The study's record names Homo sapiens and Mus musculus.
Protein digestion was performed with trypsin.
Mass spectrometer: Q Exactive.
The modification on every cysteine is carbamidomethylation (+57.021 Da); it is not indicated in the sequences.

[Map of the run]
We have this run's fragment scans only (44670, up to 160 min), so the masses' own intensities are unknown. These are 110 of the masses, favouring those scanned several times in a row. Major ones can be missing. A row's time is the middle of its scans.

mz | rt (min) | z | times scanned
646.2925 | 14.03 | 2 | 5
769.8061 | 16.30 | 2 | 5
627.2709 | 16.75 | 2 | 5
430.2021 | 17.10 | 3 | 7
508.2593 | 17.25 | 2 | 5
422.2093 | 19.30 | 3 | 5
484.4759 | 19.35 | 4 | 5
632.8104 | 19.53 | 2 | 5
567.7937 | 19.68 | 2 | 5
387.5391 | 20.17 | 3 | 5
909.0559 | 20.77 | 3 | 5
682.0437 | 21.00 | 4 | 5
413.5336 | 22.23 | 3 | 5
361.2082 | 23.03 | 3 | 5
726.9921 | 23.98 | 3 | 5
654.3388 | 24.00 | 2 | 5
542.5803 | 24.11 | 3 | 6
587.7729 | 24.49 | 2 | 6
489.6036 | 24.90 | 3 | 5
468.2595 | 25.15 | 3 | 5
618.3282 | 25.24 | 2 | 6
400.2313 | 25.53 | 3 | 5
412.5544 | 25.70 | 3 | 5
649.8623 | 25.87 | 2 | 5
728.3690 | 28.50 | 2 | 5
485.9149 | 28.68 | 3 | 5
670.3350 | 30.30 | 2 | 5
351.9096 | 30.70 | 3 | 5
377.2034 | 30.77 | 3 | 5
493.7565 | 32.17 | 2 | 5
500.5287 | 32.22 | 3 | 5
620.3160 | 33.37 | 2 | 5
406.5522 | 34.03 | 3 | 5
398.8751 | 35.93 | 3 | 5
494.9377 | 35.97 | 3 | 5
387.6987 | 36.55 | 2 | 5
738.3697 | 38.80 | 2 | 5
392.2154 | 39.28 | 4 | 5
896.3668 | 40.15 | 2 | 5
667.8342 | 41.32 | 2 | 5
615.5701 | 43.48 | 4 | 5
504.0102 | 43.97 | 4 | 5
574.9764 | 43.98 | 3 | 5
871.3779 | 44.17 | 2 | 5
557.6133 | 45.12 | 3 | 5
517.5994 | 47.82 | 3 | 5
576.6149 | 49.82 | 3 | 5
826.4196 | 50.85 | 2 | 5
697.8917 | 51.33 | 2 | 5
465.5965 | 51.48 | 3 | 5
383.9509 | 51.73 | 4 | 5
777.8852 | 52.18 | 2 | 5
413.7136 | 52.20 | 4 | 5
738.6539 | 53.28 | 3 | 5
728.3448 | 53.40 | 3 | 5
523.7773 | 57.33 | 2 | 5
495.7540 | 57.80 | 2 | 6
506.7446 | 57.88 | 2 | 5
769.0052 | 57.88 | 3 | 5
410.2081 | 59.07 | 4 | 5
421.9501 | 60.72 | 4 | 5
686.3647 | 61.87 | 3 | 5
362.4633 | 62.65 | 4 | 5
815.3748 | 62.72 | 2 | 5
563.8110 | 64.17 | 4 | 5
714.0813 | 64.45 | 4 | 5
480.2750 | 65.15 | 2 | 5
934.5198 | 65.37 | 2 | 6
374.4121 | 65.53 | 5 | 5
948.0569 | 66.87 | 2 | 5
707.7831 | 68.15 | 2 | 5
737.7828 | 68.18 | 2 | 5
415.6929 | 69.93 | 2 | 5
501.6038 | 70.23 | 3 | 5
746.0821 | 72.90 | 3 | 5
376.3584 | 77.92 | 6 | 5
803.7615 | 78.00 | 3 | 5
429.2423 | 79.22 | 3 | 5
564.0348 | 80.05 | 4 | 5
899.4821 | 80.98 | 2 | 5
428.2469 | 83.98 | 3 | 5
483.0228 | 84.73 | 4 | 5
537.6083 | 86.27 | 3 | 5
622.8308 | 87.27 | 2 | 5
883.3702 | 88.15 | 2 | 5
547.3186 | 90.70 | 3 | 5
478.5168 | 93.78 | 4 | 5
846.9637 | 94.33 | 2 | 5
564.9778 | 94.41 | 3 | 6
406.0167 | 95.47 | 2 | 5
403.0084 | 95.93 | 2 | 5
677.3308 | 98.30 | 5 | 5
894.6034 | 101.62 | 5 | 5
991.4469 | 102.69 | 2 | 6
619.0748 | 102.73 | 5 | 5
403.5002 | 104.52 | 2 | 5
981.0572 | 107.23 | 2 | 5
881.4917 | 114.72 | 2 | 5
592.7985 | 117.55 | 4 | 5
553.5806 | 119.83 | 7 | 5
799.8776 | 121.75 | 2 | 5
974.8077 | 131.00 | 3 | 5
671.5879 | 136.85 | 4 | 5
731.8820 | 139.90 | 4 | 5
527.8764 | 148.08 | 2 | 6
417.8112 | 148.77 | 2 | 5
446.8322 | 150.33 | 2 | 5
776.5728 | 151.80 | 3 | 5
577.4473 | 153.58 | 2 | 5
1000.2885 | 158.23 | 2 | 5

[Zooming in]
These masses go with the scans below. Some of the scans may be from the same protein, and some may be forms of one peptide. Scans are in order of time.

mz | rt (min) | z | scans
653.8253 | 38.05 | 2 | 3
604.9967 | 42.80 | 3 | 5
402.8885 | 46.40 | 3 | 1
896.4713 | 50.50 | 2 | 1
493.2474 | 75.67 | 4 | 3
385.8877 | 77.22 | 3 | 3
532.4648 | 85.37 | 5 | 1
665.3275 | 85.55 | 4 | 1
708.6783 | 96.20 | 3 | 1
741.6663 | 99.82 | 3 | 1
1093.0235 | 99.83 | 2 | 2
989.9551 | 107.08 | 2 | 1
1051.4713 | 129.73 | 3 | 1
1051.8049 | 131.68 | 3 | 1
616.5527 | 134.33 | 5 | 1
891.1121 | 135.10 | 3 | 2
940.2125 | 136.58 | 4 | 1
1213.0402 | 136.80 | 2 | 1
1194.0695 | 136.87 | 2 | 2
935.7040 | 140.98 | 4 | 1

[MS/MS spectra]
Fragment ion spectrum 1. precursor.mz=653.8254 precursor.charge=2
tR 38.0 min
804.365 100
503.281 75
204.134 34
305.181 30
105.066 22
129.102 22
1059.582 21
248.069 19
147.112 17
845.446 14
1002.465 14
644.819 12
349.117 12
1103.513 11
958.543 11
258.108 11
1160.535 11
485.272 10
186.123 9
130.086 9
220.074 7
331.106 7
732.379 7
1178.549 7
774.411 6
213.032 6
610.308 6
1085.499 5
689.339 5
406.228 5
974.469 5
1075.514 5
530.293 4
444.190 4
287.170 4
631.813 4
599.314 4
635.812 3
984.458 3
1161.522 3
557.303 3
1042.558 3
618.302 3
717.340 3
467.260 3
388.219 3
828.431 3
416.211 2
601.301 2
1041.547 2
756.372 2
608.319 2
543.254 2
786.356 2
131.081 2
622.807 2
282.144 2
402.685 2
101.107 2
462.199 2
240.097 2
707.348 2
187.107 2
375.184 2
Annotated peaks: 147.11 y1 +K; 204.13 y2 +G; 305.18 y3 +T; 406.23 y4 +T; 503.28 y5 +P; 618.30 y6 +D; 774.41 y7 +R; 845.45 y8 +A; 1059.58 y10 +TL; 530.29 y10^2; 610.31 y11^2 +C; 248.07 b2 +SC; 349.12 b3 +T; 462.20 b4 +L; 689.34 b6 +AR; 804.37 b7 +D; 402.69 b7^2; 1002.47 b9 +PT; 1103.51 b10 +T; 1160.54 b11 +G; 129.10 y1-H2O; 130.09 y1-NH3; 186.12 y2-H2O; 187.11 y2-NH3; 287.17 y3-H2O; 388.22 y4-H2O; 485.27 y5-H2O; 1042.56 y10-NH3; 601.30 y11-H2O^2; 331.11 b3-H2O; 444.19 b4-H2O; 786.36 b7-H2O; 984.46 b9-H2O; 1085.50 b10-H2O; 543.25 b10-H2O^2; 220.07 a2; 974.47 a9; 1075.51 a10; 644.82 p-H2O^2; 101.11 Imm-K
Peptide: SCTLARDPTTGK, probability 0.99
Source protein: Poly(U)-binding-splicing factor PUF60 (PUF60, Q9UHX1)

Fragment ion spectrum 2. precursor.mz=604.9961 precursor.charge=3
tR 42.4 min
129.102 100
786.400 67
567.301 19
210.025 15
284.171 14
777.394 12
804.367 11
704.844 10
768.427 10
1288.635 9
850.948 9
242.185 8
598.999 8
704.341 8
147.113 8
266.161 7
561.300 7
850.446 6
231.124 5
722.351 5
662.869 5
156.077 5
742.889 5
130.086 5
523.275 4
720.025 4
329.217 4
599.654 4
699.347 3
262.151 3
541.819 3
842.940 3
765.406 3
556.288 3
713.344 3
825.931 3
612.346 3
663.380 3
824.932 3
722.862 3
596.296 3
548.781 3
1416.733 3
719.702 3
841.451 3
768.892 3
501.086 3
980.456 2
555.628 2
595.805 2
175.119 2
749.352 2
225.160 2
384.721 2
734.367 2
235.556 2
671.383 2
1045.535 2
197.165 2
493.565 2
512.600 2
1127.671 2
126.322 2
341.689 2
Annotated peaks: 147.11 y1 +K; 284.17 y2 +H; 671.38 y6; 768.43 y7 +P; 384.72 y7^2; 612.35 y11^2; 662.87 y12^2 +T; 742.89 y13^2 +C; 786.40 y14^2 +S; 850.45 y15^2 +K; 567.30 y15^3; 242.19 b2 +IK; 329.22 b3 +S; 1045.54 b9; 523.28 b9^2; 765.41 b14^2; 129.10 y1-H2O; 130.09 y1-NH3; 266.16 y2-H2O; 734.37 y13-NH3^2; 777.39 y14-H2O^2; 225.16 b2-NH3; 824.93 b15-H2O^2; 850.95 y15^2 iso1
Peptide: IKSCTLARDPTTGKHK, probability 0.99
Source protein: Poly(U)-binding-splicing factor PUF60 (PUF60, Q9UHX1)

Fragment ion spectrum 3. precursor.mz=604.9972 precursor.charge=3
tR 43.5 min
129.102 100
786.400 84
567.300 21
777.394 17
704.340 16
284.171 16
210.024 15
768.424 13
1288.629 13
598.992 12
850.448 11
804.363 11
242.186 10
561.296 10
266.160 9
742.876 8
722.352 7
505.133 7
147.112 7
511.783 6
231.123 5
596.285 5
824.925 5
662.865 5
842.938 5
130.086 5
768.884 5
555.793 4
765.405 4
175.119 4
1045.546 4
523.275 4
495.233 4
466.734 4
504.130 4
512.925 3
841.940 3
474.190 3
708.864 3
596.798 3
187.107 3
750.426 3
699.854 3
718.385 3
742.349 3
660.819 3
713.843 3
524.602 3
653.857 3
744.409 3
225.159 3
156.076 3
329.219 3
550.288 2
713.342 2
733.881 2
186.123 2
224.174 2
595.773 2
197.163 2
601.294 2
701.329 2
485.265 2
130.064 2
Same precursor as scan 2. The peaks in common include scan 2's b14^2, y1, y2, y12^2, y13^2, y14^2, y15^2 and y15^3.
Annotated peaks: 147.11 y1 +K; 284.17 y2 +H; 662.87 y12^2; 742.88 y13^2 +C; 786.40 y14^2 +S; 524.60 y14^3; 850.45 y15^2 +K; 567.30 y15^3; 242.19 b2 +IK; 329.22 b3 +S; 1045.55 b9; 523.28 b9^2; 765.41 b14^2; 129.10 y1-H2O; 130.09 y1-NH3; 266.16 y2-H2O; 750.43 y7-H2O; 653.86 y12-H2O^2; 733.88 y13-H2O^2; 777.39 y14-H2O^2; 841.94 y15-NH3^2; 224.17 b2-H2O; 225.16 b2-NH3; 824.93 b15-H2O^2; 598.99 p-H2O^3; 186.12 int GK
Peptide: IKSCTLARDPTTGKHK, probability 0.90
Source protein: Poly(U)-binding-splicing factor PUF60 (PUF60, Q9UHX1)

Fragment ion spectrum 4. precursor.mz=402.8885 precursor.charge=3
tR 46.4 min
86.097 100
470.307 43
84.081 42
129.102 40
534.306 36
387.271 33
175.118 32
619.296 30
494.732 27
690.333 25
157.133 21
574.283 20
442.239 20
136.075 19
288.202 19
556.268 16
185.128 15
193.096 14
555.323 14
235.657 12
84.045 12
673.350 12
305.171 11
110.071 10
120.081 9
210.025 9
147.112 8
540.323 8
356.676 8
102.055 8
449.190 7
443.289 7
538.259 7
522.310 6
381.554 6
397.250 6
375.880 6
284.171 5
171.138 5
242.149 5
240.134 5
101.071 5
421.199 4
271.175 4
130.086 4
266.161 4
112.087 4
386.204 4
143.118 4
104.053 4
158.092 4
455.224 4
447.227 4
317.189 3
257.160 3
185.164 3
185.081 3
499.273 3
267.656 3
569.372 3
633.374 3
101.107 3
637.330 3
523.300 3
Annotated peaks: 175.12 y1 +R; 288.20 y2 +L; 387.27 y3 +V; 534.31 y4 +M(ox); 267.66 y4^2; 633.37 y5 +V; 317.19 y5^2; 257.16 b2 +KQ; 386.20 b3 +E; 574.28 b5 +ST; 673.35 b6 +V; 158.09 y1-NH3; 271.18 y2-NH3; 470.31 y4-CH4SO; 235.66 y4-CH4SO^2; 569.37 y5-CH4SO; 240.13 b2-NH3; 120.08 b2-H2O^2; 455.22 b4-H2O; 556.27 b5-H2O; 101.11 a1; 381.55 p-CH4SO^3; 447.23 int TVM(ox)V; 84.05 Imm-E-H2O; 84.08 Imm-K-NH3; 86.10 Imm-L/I; 101.07 Imm-Q; 102.06 Imm-E; 104.05 Imm-M; 112.09 Imm-R-NH3
Peptide: KQESTVM(ox)VLR, probability 0.99
Source protein: Poly(U)-binding-splicing factor PUF60 (PUF60, Q9UHX1)
Probably mixed in: IAGLCNR (2+), giving 185.13 b2; 242.15 b3; 449.19 y3; 619.30 y5; 690.33 y6

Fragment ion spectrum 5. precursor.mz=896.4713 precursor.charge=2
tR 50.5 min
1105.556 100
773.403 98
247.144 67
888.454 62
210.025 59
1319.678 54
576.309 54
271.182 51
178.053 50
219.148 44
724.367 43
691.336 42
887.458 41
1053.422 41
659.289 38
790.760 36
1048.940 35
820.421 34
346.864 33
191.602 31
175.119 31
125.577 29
Annotated peaks: 175.12 y1 +R; 576.31 y5; 691.34 y6 +D; 1105.56 y10; 773.40 y14^2; 247.14 b2 +FV; 219.15 a2; 887.46 p-H2O^2
Peptide: FVVQNVSAQKDGEKSR, probability 0.90
Source protein: Heat shock protein 105 kDa (HSPH1, Q92598)

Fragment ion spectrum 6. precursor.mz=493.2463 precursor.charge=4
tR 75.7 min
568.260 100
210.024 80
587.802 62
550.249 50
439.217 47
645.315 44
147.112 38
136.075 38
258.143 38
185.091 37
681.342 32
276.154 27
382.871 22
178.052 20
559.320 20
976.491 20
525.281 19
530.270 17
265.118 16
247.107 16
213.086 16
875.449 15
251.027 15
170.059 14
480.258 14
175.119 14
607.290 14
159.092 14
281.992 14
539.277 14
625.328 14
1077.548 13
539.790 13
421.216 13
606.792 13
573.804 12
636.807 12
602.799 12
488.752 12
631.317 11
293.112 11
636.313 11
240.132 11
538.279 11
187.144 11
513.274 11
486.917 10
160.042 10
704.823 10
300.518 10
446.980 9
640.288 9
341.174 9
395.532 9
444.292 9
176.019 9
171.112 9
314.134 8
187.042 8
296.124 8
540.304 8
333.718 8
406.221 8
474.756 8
Annotated peaks: 147.11 y1 +K; 276.15 y2 +E; 439.22 y3 +Y; 568.26 y4 +E; 681.34 y5 +I; 341.17 y5^2; 213.09 b2 +DP; 314.13 b3 +T; 645.32 b12^2; 258.14 y2-H2O; 550.25 y4-H2O; 296.12 b3-H2O; 636.31 b12-H2O^2; 636.81 b12-NH3^2; 185.09 a2; 265.12 int EY-CO; 293.11 int EY; 136.08 Imm-Y
Peptide: DPTTGKHKGYGFIEYEK, probability 0.90
Source protein: Poly(U)-binding-splicing factor PUF60 (PUF60, Q9UHX1)

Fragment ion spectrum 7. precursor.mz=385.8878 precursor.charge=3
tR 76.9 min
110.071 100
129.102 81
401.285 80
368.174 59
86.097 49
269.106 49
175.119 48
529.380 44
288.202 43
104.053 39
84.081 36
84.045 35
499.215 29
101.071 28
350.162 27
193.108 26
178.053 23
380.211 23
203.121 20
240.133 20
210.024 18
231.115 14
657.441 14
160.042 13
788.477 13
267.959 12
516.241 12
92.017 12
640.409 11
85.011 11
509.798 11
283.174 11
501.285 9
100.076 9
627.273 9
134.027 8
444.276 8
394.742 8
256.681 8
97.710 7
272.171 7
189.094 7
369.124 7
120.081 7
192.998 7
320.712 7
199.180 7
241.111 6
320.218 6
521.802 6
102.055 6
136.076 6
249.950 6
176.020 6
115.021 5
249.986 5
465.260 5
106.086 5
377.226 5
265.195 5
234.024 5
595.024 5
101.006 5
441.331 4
Annotated peaks: 175.12 y1 +R; 288.20 y2 +L; 401.29 y3 +L; 529.38 y4 +K; 265.20 y4^2; 657.44 y5 +Q; 788.48 y6 +M; 394.74 y6^2; 444.28 y7^2 +V; 509.80 y8^2 +M; 269.11 b2 +HM; 368.17 b3 +V; 499.22 b4 +M; 627.27 b5 +Q; 256.68 y4-NH3^2; 640.41 y5-NH3; 320.71 y5-NH3^2; 501.29 y8-NH3^2; 350.16 b3-H2O; 241.11 a2; 380.21 p-NH3^3; 203.12 int MV-CO; 231.12 int MV; 84.05 Imm-Q-NH3; 84.08 Imm-K-NH3; 86.10 Imm-L/I; 101.07 Imm-Q; 104.05 Imm-M; 110.07 Imm-H
Peptide: HMVMQKLLR, probability 0.99
Source protein: Poly(U)-binding-splicing factor PUF60 (PUF60, Q9UHX1)

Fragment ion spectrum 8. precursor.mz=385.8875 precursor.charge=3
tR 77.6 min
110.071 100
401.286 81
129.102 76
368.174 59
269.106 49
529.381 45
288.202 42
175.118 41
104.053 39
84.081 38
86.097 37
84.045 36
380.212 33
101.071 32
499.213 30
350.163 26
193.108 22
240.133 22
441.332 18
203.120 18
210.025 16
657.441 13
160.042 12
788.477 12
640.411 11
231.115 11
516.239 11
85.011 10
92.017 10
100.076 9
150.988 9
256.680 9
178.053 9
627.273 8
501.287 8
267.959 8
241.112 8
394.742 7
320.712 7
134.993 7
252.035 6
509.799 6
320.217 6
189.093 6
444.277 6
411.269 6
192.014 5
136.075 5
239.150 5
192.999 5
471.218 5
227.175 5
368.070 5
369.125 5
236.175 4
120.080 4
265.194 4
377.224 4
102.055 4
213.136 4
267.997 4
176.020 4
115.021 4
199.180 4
Same precursor as scan 7. The peaks in common include that scan's y3, y4, y4^2, y5, y6, y6^2, y7^2 and y8^2.
Annotated peaks: 175.12 y1 +R; 288.20 y2 +L; 401.29 y3 +L; 529.38 y4 +K; 265.19 y4^2; 657.44 y5 +Q; 788.48 y6 +M; 394.74 y6^2; 444.28 y7^2 +V; 509.80 y8^2 +M; 269.11 b2 +HM; 368.17 b3 +V; 499.21 b4 +M; 627.27 b5 +Q; 256.68 y4-NH3^2; 640.41 y5-NH3; 320.71 y5-NH3^2; 501.29 y8-NH3^2; 350.16 b3-H2O; 241.11 a2; 471.22 a4; 380.21 p-NH3^3; 199.18 int LL-CO; 203.12 int MV-CO; 227.18 int LL; 231.12 int MV; 84.05 Imm-Q-NH3; 84.08 Imm-K-NH3; 86.10 Imm-L/I; 101.07 Imm-Q; 104.05 Imm-M; 110.07 Imm-H
Peptide: HMVMQKLLR, probability 0.99
Source protein: Poly(U)-binding-splicing factor PUF60 (PUF60, Q9UHX1)

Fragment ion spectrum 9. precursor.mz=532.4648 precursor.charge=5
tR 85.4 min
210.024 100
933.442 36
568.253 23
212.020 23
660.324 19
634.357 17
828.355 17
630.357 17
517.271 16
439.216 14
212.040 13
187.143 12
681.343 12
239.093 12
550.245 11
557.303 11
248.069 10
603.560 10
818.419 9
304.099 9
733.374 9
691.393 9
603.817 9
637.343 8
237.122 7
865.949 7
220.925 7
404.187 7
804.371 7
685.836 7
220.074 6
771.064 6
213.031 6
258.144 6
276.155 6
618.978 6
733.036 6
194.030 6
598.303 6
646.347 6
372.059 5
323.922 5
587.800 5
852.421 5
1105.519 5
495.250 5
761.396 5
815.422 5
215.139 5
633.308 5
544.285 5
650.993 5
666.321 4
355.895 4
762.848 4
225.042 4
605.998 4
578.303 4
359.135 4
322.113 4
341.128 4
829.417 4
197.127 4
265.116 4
Against scan 6, this peptide measures about 688.33 Da heavier. Shared peaks include that scan's y2, y3, y4 and y5.
Annotated peaks: 276.16 y2 +EK; 439.22 y3 +Y; 568.25 y4 +E; 681.34 y5 +I; 1105.52 y9; 685.84 y11^2 +HK; 618.98 y16^3; 733.04 y19^3 +ARD; 248.07 b2 +SC; 804.37 b7; 258.14 y2-H2O; 550.25 y4-H2O; 220.07 a2; 733.37 y19^3 iso1
Peptide: SCTLARDPTTGKHKGYGFIEYEK, probability 0.90
Source protein: Poly(U)-binding-splicing factor PUF60 (PUF60, Q9UHX1)

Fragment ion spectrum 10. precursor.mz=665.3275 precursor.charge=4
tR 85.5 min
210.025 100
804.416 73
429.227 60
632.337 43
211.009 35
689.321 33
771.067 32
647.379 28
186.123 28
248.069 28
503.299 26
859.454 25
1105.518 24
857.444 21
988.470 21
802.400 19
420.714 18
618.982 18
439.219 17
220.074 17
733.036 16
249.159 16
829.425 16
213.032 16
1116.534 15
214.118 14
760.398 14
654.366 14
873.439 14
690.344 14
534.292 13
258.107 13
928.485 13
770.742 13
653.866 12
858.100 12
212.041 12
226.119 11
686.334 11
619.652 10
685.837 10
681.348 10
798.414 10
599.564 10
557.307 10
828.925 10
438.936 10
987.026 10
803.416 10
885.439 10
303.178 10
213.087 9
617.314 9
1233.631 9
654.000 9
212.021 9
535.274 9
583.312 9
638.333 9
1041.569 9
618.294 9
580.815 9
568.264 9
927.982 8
Same neutral mass as scan 9, in a different charge state and at about the same time. Recurring here: scan 9's b2, y3, y4, y5, y9, y11^2, y16^3 and y19^3.
Annotated peaks: 439.22 y3 +YEK; 568.26 y4 +E; 681.35 y5 +I; 885.44 y7 +GF; 1105.52 y9 +GY; 1233.63 y10 +K; 617.31 y10^2; 685.84 y11^2 +H; 828.93 y14^2 +TGK; 927.98 y16^2 +PT; 618.98 y16^3; 733.04 y19^3 +ARD; 770.74 y20^3 +L; 804.42 y21^3 +T; 248.07 b2 +SC; 220.07 a2; 686.33 y11^2 iso1; 829.43 y14^2 iso1; 928.49 y16^2 iso1
Peptide: SCTLARDPTTGKHKGYGFIEYEK, probability 0.99
Source protein: Poly(U)-binding-splicing factor PUF60 (PUF60, Q9UHX1)

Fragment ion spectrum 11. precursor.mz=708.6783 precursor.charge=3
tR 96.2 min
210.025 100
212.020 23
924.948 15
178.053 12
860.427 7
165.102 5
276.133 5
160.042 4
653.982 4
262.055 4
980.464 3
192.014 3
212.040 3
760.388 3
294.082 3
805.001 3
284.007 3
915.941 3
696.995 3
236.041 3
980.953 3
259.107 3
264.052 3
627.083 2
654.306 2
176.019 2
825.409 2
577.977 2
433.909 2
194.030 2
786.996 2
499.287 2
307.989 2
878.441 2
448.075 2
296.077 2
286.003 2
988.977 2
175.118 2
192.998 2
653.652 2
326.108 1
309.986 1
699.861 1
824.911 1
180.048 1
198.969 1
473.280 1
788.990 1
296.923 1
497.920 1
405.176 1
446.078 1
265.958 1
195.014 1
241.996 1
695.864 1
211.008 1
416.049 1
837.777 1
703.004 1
Annotated peaks: 175.12 y1 +R; 473.28 y4 +LGQ; 878.44 y7 +FEE; 695.86 y11^2; 760.39 y12^2 +E; 824.91 y13^2 +E; 860.43 y14^2 +A; 924.95 y15^2 +E; 988.98 y16^2 +Q; 276.13 b2 +FQ; 405.18 b3 +E; 915.94 y15-H2O^2; 980.46 y16-NH3^2; 259.11 b2-NH3; 703.00 p-NH3^3; 825.41 y13^2 iso1
Peptide: FQEAEERPKMFEELGQR, probability 0.99
Source protein: Heat shock protein 105 kDa (HSPH1, Q92598)

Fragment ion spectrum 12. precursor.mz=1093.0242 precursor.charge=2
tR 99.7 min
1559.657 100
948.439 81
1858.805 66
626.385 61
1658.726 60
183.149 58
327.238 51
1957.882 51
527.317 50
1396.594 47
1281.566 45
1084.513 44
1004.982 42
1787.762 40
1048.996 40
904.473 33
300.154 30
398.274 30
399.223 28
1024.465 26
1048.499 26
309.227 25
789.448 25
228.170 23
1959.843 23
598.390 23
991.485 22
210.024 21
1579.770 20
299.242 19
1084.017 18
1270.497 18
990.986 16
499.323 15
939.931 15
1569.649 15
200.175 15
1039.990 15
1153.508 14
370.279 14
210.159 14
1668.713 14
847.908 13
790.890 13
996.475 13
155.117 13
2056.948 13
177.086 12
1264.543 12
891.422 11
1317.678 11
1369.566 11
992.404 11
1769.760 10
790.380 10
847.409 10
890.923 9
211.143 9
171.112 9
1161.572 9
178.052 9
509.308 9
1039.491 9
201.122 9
Annotated peaks: 177.09 y2 +SA; 1024.47 y9; 1153.51 y10 +E; 1281.57 y11 +Q; 1396.59 y12 +D; 1559.66 y13 +Y; 1658.73 y14 +V; 1787.76 y15 +E; 1858.81 y16 +A; 1957.88 y17 +V; 2056.95 y18 +V; 228.17 b2 +KV; 327.24 b3 +V; 398.27 b4 +A; 527.32 b5 +E; 626.39 b6 +V; 789.45 b7 +Y; 904.47 b8 +D; 1161.57 b10 +QE; 1317.68 b11 +R; 1579.77 b13 +FD; 847.41 b14^2 +N; 890.92 b15^2 +S; 948.44 b16^2 +D; 1004.98 b17^2 +L; 1048.50 b18^2 +S; 1264.54 y11-NH3; 1769.76 y15-H2O; 210.16 b2-H2O; 211.14 b2-NH3; 309.23 b3-H2O; 509.31 b5-H2O; 939.93 b16-NH3^2; 996.48 b17-NH3^2; 1039.49 b18-H2O^2; 1039.99 b18-NH3^2; 200.18 a2; 299.24 a3; 370.28 a4; 499.32 a5; 598.39 a6; 1084.02 p-H2O^2; 1084.51 p-NH3^2; 171.11 int VA; 201.12 int LS; 300.15 int VAE; 399.22 int VVAE; 847.91 b14^2 iso1; 891.42 b15^2 iso1; 1049.00 b18^2 iso1
Peptide: KVVAEVYDQERFDNSDLSA, probability 0.99
Source protein: Poly(U)-binding-splicing factor PUF60 (PUF60, Q9UHX1)

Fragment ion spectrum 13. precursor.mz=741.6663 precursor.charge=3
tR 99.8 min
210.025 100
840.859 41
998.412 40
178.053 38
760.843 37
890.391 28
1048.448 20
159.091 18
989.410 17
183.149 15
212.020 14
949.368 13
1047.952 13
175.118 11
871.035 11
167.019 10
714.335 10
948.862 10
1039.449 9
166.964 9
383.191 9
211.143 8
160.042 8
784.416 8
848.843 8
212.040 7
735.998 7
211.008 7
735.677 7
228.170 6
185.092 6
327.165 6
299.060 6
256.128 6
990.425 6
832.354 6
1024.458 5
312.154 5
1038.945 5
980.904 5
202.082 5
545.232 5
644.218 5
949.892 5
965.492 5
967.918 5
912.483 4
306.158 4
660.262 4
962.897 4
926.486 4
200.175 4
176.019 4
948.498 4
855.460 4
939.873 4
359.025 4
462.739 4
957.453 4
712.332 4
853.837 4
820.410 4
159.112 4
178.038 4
Annotated peaks: no ion series assigned
Peptide: not identified

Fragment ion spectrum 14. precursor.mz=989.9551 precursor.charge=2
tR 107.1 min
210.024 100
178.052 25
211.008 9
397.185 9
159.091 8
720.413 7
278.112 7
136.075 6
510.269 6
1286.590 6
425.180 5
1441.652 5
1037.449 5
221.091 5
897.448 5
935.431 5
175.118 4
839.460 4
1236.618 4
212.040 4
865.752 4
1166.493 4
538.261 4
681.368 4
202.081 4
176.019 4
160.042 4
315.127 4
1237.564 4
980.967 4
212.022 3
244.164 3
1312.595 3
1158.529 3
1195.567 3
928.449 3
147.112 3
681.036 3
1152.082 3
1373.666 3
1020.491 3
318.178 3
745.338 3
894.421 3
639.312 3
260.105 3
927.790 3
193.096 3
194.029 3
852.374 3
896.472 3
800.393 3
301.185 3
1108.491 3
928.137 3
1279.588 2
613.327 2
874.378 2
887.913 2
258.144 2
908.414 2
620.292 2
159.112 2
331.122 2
Annotated peaks: 1020.49 y10; 1312.60 y12 +YE; 1441.65 y13 +E; 221.09 b2 +GY; 278.11 b3 +G; 425.18 b4 +F; 538.26 b5 +I; 1158.53 b10; 1286.59 b11 +Q; 852.37 b15^2; 887.91 b16^2 +A; 258.14 y3-H2O; 874.38 y9-H2O; 260.11 b3-H2O; 193.10 a2; 397.19 a4; 510.27 a5; 136.08 Imm-Y
Peptide: GYGFIEYEKAQSSQDAVS, probability 0.99
Source protein: Poly(U)-binding-splicing factor PUF60 (PUF60, Q9UHX1)

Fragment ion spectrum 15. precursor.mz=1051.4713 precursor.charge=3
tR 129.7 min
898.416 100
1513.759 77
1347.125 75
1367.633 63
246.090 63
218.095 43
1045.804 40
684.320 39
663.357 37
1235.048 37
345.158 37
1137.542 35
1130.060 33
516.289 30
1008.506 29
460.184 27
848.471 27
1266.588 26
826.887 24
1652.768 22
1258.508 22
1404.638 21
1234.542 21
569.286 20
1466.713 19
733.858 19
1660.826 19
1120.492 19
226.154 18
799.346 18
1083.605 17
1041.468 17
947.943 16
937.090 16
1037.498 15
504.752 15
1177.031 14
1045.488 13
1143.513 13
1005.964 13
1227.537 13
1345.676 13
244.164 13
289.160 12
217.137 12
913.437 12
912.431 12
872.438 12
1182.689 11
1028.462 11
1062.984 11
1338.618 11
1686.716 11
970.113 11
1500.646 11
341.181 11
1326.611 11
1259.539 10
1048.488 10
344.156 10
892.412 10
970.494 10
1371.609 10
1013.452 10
Annotated peaks: 289.16 y2 +NR; 516.29 y5 +GAV; 663.36 y6 +F; 848.47 y8 +GK; 1008.51 y9 +C; 504.75 y9^2; 1137.54 y10 +E; 1266.59 y11 +E; 1367.63 y12 +T; 684.32 y12^2; 1466.71 y13 +V; 733.86 y13^2; 1652.77 y15 +GE; 826.89 y15^2; 947.94 y17^2 +LE; 1062.98 y19^2 +DD; 1120.49 y20^2 +D; 1177.03 y21^2 +I; 1234.54 y22^2 +D; 1347.13 y24^2 +PK; 1404.64 y25^2 +D; 246.09 b2 +NM; 345.16 b3 +V; 460.18 b4 +D; 913.44 b8; 1028.46 b9 +D; 1143.51 b10 +D; 1258.51 b11 +D; 1371.61 b12 +L; 1500.65 b13 +E; 1686.72 b15 +GE; 1338.62 y24-NH3^2; 218.10 a2; 1045.49 p-H2O^3; 1045.80 p-NH3^3; 226.15 int PK; 341.18 int DPK; 1235.05 y22^2 iso1
Peptide: NMVDPKDIDDDLEGEVTEECGKFGAVNR, probability 0.90
Source protein: Poly(U)-binding-splicing factor PUF60 (PUF60, Q9UHX1)

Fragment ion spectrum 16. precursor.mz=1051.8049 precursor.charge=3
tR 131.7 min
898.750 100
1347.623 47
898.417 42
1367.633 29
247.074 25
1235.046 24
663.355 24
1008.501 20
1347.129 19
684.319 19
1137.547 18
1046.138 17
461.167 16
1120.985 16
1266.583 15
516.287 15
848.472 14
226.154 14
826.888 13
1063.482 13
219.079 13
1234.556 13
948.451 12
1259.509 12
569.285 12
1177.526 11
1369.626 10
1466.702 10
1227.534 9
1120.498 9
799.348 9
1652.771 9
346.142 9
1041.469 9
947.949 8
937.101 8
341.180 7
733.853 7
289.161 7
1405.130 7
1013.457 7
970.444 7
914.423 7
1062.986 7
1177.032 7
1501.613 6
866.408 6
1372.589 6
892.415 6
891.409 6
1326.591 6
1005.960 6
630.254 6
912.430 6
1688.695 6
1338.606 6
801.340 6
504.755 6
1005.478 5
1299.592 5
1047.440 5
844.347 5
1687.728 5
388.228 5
Relative to scan 15, this peptide measures about 1.00 Da heavier. Recurring here: scan 15's y15, y15^2, y17^2, y19^2, y20^2, y21^2, y22^2 and y24^2. Shifted by that mass: scan 15's b8 to 914.42, b11 to 1259.51, b12 to 1372.59.
Annotated peaks: 289.16 y2 +NR; 388.23 y3 +V; 516.29 y5 +GA; 663.36 y6 +F; 848.47 y8 +GK; 1008.50 y9 +C; 504.76 y9^2; 1137.55 y10 +E; 569.29 y10^2; 1266.58 y11 +E; 1367.63 y12 +T; 684.32 y12^2; 1466.70 y13 +V; 733.85 y13^2; 1652.77 y15 +GE; 826.89 y15^2; 891.41 y16^2 +E; 947.95 y17^2 +L; 1005.48 y18^2 +D; 1062.99 y19^2 +D; 1120.50 y20^2 +D; 1177.03 y21^2 +I; 1234.56 y22^2 +D; 1347.13 y24^2 +PK; 1013.46 y27^3 +MVD; 247.07 b2 +N(deam)M; 346.14 b3 +V; 461.17 b4 +D; 801.34 b7 +PKD; 914.42 b8 +I; 1259.51 b11 +DDD; 630.25 b11^2; 1372.59 b12 +L; 1501.61 b13 +E; 844.35 b15^2 +GE; 1338.61 y24-NH3^2; 219.08 a2; 1046.14 p-NH3^3; 226.15 int PK; 341.18 int DPK; 948.45 y17^2 iso1; 1063.48 y19^2 iso1; 1177.53 y21^2 iso1; 1347.62 y24^2 iso1
Peptide: N(deam)MVDPKDIDDDLEGEVTEECGKFGAVNR, probability 0.98
Source protein: Poly(U)-binding-splicing factor PUF60 (PUF60, Q9UHX1)

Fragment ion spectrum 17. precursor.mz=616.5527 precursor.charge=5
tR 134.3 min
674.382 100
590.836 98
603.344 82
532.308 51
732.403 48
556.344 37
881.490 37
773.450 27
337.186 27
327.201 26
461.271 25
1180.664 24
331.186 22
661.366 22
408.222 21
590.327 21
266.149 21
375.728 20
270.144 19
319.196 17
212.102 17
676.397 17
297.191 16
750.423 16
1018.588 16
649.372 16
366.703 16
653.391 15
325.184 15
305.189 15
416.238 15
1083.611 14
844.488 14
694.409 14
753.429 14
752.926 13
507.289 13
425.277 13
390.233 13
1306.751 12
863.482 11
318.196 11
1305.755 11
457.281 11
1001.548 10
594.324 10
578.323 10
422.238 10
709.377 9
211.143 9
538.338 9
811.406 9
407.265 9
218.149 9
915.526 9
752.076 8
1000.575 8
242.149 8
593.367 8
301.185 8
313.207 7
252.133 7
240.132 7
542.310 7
Annotated peaks: 218.15 y2 +AK; 319.20 y3 +T; 390.23 y4 +A; 461.27 y5 +A; 532.31 y6 +A; 603.34 y7 +A; 674.38 y8 +A; 773.45 y9 +V; 844.49 y10 +A; 915.53 y11 +A; 1083.61 y13 +PA; 542.31 y13^2; 1180.66 y14 +P; 590.84 y14^2; 752.93 y18^2; 556.34 b6; 653.39 b7 +P; 327.20 b7^2; 375.73 b8^2 +P; 881.49 b9 +M; 1305.76 b13; 301.19 y3-H2O; 538.34 b6-H2O; 318.20 b7-H2O^2; 863.48 b9-H2O; 211.14 int PL; 212.10 int PGG; 240.13 int PAA; 242.15 int AAV; 252.13 int TPA-H2O; 266.15 int PPA; 270.14 int TPA; 325.18 int PGGL; 337.19 int PPAA; 408.22 int PPAAA; 422.24 int PGGLP; 425.28 int PLLT; 507.29 int PPAAAV; 593.37 int PLLTPA; 649.37 int PPMPLL; 753.43 y18^2 iso1; 1306.75 b13 iso1
Peptide: VGKAVTPPMPLLTPATPGGLPPAAAVAAAAATAK, probability 0.99
Source protein: Poly(U)-binding-splicing factor PUF60 (PUF60, Q9UHX1)

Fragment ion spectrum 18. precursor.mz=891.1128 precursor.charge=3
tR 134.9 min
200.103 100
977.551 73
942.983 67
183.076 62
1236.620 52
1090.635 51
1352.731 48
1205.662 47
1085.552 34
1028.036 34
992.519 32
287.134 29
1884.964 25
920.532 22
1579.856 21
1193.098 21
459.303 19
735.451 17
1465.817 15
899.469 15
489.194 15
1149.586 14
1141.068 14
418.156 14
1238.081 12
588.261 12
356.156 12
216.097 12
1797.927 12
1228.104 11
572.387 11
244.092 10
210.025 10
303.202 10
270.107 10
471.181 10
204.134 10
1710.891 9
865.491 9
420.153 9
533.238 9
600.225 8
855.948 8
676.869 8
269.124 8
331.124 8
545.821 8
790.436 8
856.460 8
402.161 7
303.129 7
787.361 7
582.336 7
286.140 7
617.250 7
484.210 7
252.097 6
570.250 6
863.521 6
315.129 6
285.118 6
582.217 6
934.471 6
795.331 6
Annotated peaks: 204.13 y2 +GK; 303.20 y3 +V; 459.30 y4 +R; 572.39 y5 +L; 735.45 y6 +Y; 920.53 y8 +GQ; 977.55 y9 +G; 1090.64 y10 +L; 545.82 y10^2; 1205.66 y11 +D; 1352.73 y12 +F; 676.87 y12^2; 1465.82 y13 +L; 1579.86 y14 +N; 790.44 y14^2; 1710.89 y15 +M; 855.95 y15^2; 1797.93 y16 +S; 899.47 y16^2; 1884.96 y17 +S; 942.98 y17^2; 992.52 y18^2 +V; 1028.04 y19^2 +A; 1085.55 y20^2 +D; 1149.59 y21^2 +Q; 1193.10 y22^2 +S; 1236.62 y23^2 +S; 200.10 b2 +AQ; 287.13 b3 +S; 617.25 b6 +SQD; 787.36 b8 +AV; 934.47 y17-NH3^2; 1141.07 y21-NH3^2; 1228.10 y23-NH3^2; 183.08 b2-NH3; 269.12 b3-H2O; 270.11 b3-NH3; 356.16 b4-H2O; 484.21 b5-H2O; 600.23 b6-NH3; 216.10 int QS; 244.09 int QD; 285.12 int QSS-H2O; 286.14 int DAV; 303.13 int QSS; 315.13 int QDA; 331.12 int SQD; 402.16 int SQDA; 418.16 int SSQD; 420.15 int SSMN
Peptide: AQSSQDAVSSMNLFDLGGQYLRVGK, probability 0.99
Source protein: Poly(U)-binding-splicing factor PUF60 (PUF60, Q9UHX1)

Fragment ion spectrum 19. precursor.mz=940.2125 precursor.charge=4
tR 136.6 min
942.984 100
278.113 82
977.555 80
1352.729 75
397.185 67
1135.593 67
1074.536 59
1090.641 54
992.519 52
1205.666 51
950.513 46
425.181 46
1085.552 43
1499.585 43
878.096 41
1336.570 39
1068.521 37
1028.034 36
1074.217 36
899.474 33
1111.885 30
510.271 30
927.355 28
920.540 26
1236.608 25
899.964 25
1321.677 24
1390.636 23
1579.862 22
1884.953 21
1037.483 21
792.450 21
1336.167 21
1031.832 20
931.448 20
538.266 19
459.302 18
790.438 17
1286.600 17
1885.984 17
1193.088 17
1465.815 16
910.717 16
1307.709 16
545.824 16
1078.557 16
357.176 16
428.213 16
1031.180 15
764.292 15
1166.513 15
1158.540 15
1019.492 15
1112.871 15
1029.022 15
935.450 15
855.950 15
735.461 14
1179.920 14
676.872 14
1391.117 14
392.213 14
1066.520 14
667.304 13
Against scan 18, this peptide measures about 1086.50 Da heavier. The peaks in common include that scan's y16^2, y17, y17^2, y18^2, y19^2, y20^2, y22^2 and y23^2. Moved by the same mass: that scan's b2 to 1286.60 (b11 here).
Annotated peaks: 459.30 y4; 735.46 y6 +YL; 920.54 y8 +GQ; 977.56 y9 +G; 1090.64 y10 +L; 545.82 y10^2; 1205.67 y11 +D; 1352.73 y12 +F; 676.87 y12^2; 1465.82 y13 +L; 1579.86 y14 +N; 790.44 y14^2; 855.95 y15^2 +M; 899.47 y16^2 +S; 1884.95 y17 +S; 942.98 y17^2; 992.52 y18^2 +V; 1028.03 y19^2 +A; 1085.55 y20^2 +D; 1193.09 y22^2 +SQ; 1236.61 y23^2 +S; 1336.17 y25^2 +AQ; 1031.18 y28^3 +YEK; 1111.89 y30^3 +IE; 1179.92 y32^3 +GF; 278.11 b3 +GYG; 425.18 b4 +F; 538.27 b5 +I; 667.30 b6 +E; 1158.54 b10; 1286.60 b11 +Q; 1391.12 b25^2; 397.19 a4; 510.27 a5
Peptide: GYGFIEYEKAQSSQDAVSSMNLFDLGGQYLRVGK, probability 0.99
Source protein: Poly(U)-binding-splicing factor PUF60 (PUF60, Q9UHX1)

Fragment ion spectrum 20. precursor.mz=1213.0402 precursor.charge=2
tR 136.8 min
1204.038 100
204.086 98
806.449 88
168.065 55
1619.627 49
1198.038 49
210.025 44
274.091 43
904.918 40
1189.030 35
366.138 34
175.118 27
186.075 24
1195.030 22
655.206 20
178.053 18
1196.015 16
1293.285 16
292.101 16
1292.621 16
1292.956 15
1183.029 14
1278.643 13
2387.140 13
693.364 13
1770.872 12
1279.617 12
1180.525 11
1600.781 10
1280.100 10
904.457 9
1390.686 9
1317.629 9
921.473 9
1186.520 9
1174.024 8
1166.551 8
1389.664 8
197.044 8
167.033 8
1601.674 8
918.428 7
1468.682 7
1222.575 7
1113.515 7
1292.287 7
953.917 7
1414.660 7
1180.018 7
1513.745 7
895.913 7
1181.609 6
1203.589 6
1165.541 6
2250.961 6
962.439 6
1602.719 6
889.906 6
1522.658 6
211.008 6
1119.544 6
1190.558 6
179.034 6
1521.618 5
Annotated peaks: 175.12 y1 +R; 693.36 y6; 806.45 y7 +L; 921.47 y8 +D; 1181.61 y10 +LF; 1513.75 y13 +SMN; 1600.78 y14 +S; 1770.87 y16 +AV; 962.44 y17^2 +D(ca); 655.21 b6; 1619.63 b15; 2250.96 b21; 904.46 y8-NH3; 1278.64 y11-NH3; 953.92 y17-NH3^2; 1204.04 p-H2O^2
Peptide: AQSSQDAVSSMNLFDLGGQYLR and a calcium ion in place of two protons (+37.947 Da), position not fixed by the fragments, probability 0.40
Source protein: Poly(U)-binding-splicing factor PUF60 (PUF60, Q9UHX1), if the peptide is right

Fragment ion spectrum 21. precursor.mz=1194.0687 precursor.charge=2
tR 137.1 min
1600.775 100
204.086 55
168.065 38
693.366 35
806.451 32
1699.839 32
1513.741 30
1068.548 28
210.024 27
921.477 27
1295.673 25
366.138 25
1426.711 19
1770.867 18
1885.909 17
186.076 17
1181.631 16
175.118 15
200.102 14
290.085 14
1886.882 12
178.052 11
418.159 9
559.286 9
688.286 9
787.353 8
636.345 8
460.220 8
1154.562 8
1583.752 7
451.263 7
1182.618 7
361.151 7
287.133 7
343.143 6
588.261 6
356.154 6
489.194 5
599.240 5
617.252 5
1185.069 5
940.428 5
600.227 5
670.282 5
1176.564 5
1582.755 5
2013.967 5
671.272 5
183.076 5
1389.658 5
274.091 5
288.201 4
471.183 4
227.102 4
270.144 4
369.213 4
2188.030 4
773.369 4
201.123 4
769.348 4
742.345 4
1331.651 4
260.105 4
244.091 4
Compared with scan 18, this peptide measures about 284.19 Da lighter. Shared peaks include that scan's b2, b3, b6 and b8. Moved by the same mass: that scan's y5 to 288.20 (y2 here), y6 to 451.26 (y3 here), y8 to 636.35 (y5 here), y9 to 693.37 (y6 here), y10 to 806.45 (y7 here).
Annotated peaks: 175.12 y1 +R; 288.20 y2 +L; 451.26 y3 +Y; 636.35 y5 +GQ; 693.37 y6 +G; 806.45 y7 +L; 921.48 y8 +D; 1068.55 y9 +F; 1181.63 y10 +L; 1295.67 y11 +N; 1426.71 y12 +M; 1513.74 y13 +S; 1600.78 y14 +S; 1699.84 y15 +V; 1770.87 y16 +A; 1885.91 y17 +D; 2013.97 y18 +Q; 2188.03 y20 +SS; 200.10 b2 +AQ; 287.13 b3 +S; 617.25 b6 +SQD; 688.29 b7 +A; 787.35 b8 +V; 1582.76 y14-H2O; 1583.75 y14-NH3; 183.08 b2-NH3; 356.15 b4-H2O; 599.24 b6-H2O; 600.23 b6-NH3; 670.28 b7-H2O; 769.35 b8-H2O; 1185.07 p-H2O^2; 244.09 int QD; 418.16 int SSQD
Peptide: AQSSQDAVSSMNLFDLGGQYLR, probability 0.99
Source protein: Poly(U)-binding-splicing factor PUF60 (PUF60, Q9UHX1)

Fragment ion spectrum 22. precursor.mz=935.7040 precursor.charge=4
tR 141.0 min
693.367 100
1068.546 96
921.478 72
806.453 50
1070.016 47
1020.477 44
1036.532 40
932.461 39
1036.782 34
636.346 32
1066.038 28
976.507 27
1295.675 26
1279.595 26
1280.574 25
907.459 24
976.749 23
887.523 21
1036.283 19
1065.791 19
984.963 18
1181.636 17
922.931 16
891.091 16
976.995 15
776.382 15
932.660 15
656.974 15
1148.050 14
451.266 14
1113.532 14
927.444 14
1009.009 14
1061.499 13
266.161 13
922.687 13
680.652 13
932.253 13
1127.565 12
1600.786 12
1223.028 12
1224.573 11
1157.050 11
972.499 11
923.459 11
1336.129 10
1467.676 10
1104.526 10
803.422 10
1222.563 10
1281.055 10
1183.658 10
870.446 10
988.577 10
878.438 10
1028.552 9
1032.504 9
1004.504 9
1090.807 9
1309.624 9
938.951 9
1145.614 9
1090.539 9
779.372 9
Annotated peaks: 451.27 y3 +YLR; 636.35 y5 +GQ; 693.37 y6 +G; 806.45 y7 +L; 921.48 y8 +D; 1068.55 y9 +F; 1181.64 y10 +L; 1295.68 y11 +N; 1600.79 y14 +SSM; 266.16 b2 +HK; 803.42 b7; 932.46 b8 +E; 1224.57 b10 +YE; 776.38 b13^2 +KAQ; 927.44 b16^2 +SSQ; 984.96 b17^2 +D; 656.97 b17^3; 1020.48 b18^2 +A; 680.65 b18^3; 1070.02 b19^2 +V; 1113.53 b20^2 +S; 1157.05 b21^2 +S; 1222.56 b22^2 +M; 1279.60 b23^2 +N; 1336.13 b24^2 +L; 891.09 b24^3; 1061.50 b19-NH3^2; 1104.53 b20-H2O^2; 1148.05 b21-H2O^2
Peptide: HKGYGFIEYEKAQSSQDAVSSMNLFDLGGQYLR picked at isotope +1, probability 0.99
Source protein: Poly(U)-binding-splicing factor PUF60 (PUF60, Q9UHX1)

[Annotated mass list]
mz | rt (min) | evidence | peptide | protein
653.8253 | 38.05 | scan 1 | SCTLARDPTTGK | PUF60
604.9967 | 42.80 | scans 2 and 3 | IKSCTLARDPTTGKHK | PUF60
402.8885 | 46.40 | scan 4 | KQESTVM(ox)VLR | PUF60
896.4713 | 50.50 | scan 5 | FVVQNVSAQKDGEKSR | HSPH1
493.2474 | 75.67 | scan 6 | DPTTGKHKGYGFIEYEK | PUF60
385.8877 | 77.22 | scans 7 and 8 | HMVMQKLLR | PUF60
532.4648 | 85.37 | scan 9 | SCTLARDPTTGKHKGYGFIEYEK | PUF60
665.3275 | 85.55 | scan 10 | SCTLARDPTTGKHKGYGFIEYEK | PUF60
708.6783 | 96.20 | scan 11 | FQEAEERPKMFEELGQR | HSPH1
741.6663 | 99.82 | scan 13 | unknown | -
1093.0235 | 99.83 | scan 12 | KVVAEVYDQERFDNSDLSA | PUF60
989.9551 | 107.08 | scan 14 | GYGFIEYEKAQSSQDAVS | PUF60
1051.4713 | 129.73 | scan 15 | NMVDPKDIDDDLEGEVTEECGKFGAVNR | PUF60
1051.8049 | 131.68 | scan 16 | N(deam)MVDPKDIDDDLEGEVTEECGKFGAVNR | PUF60
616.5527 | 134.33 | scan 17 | VGKAVTPPMPLLTPATPGGLPPAAAVAAAAATAK | PUF60
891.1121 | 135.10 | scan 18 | AQSSQDAVSSMNLFDLGGQYLRVGK | PUF60
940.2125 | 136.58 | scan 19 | GYGFIEYEKAQSSQDAVSSMNLFDLGGQYLRVGK | PUF60
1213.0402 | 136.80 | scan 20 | AQSSQDAVSSMNLFDLGGQYLR, carrying a calcium ion in place of two protons (+37.947 Da) at an undetermined site (only a guess) | PUF60, if the peptide is right
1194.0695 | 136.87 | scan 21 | AQSSQDAVSSMNLFDLGGQYLR | PUF60
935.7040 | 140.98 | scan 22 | HKGYGFIEYEKAQSSQDAVSSMNLFDLGGQYLR picked at isotope +1 | PUF60

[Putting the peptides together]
- Scans 1, 2, 3, 4, 6, 7, 8, 9, 10, 12, 14, 15, 16, 17, 18, 19, 21 and 22: 14 peptides of Poly(U)-binding-splicing factor PUF60 (PUF60, Q9UHX1). These scans cover residues 252-332, 449-495 and 541-559 of its 559 residues. Scan 20 may belong here too.
- Scans 5 and 11: 2 peptides of Heat shock protein 105 kDa (HSPH1, Q92598). These scans cover residues 462-477 and 706-722 of its 858 residues.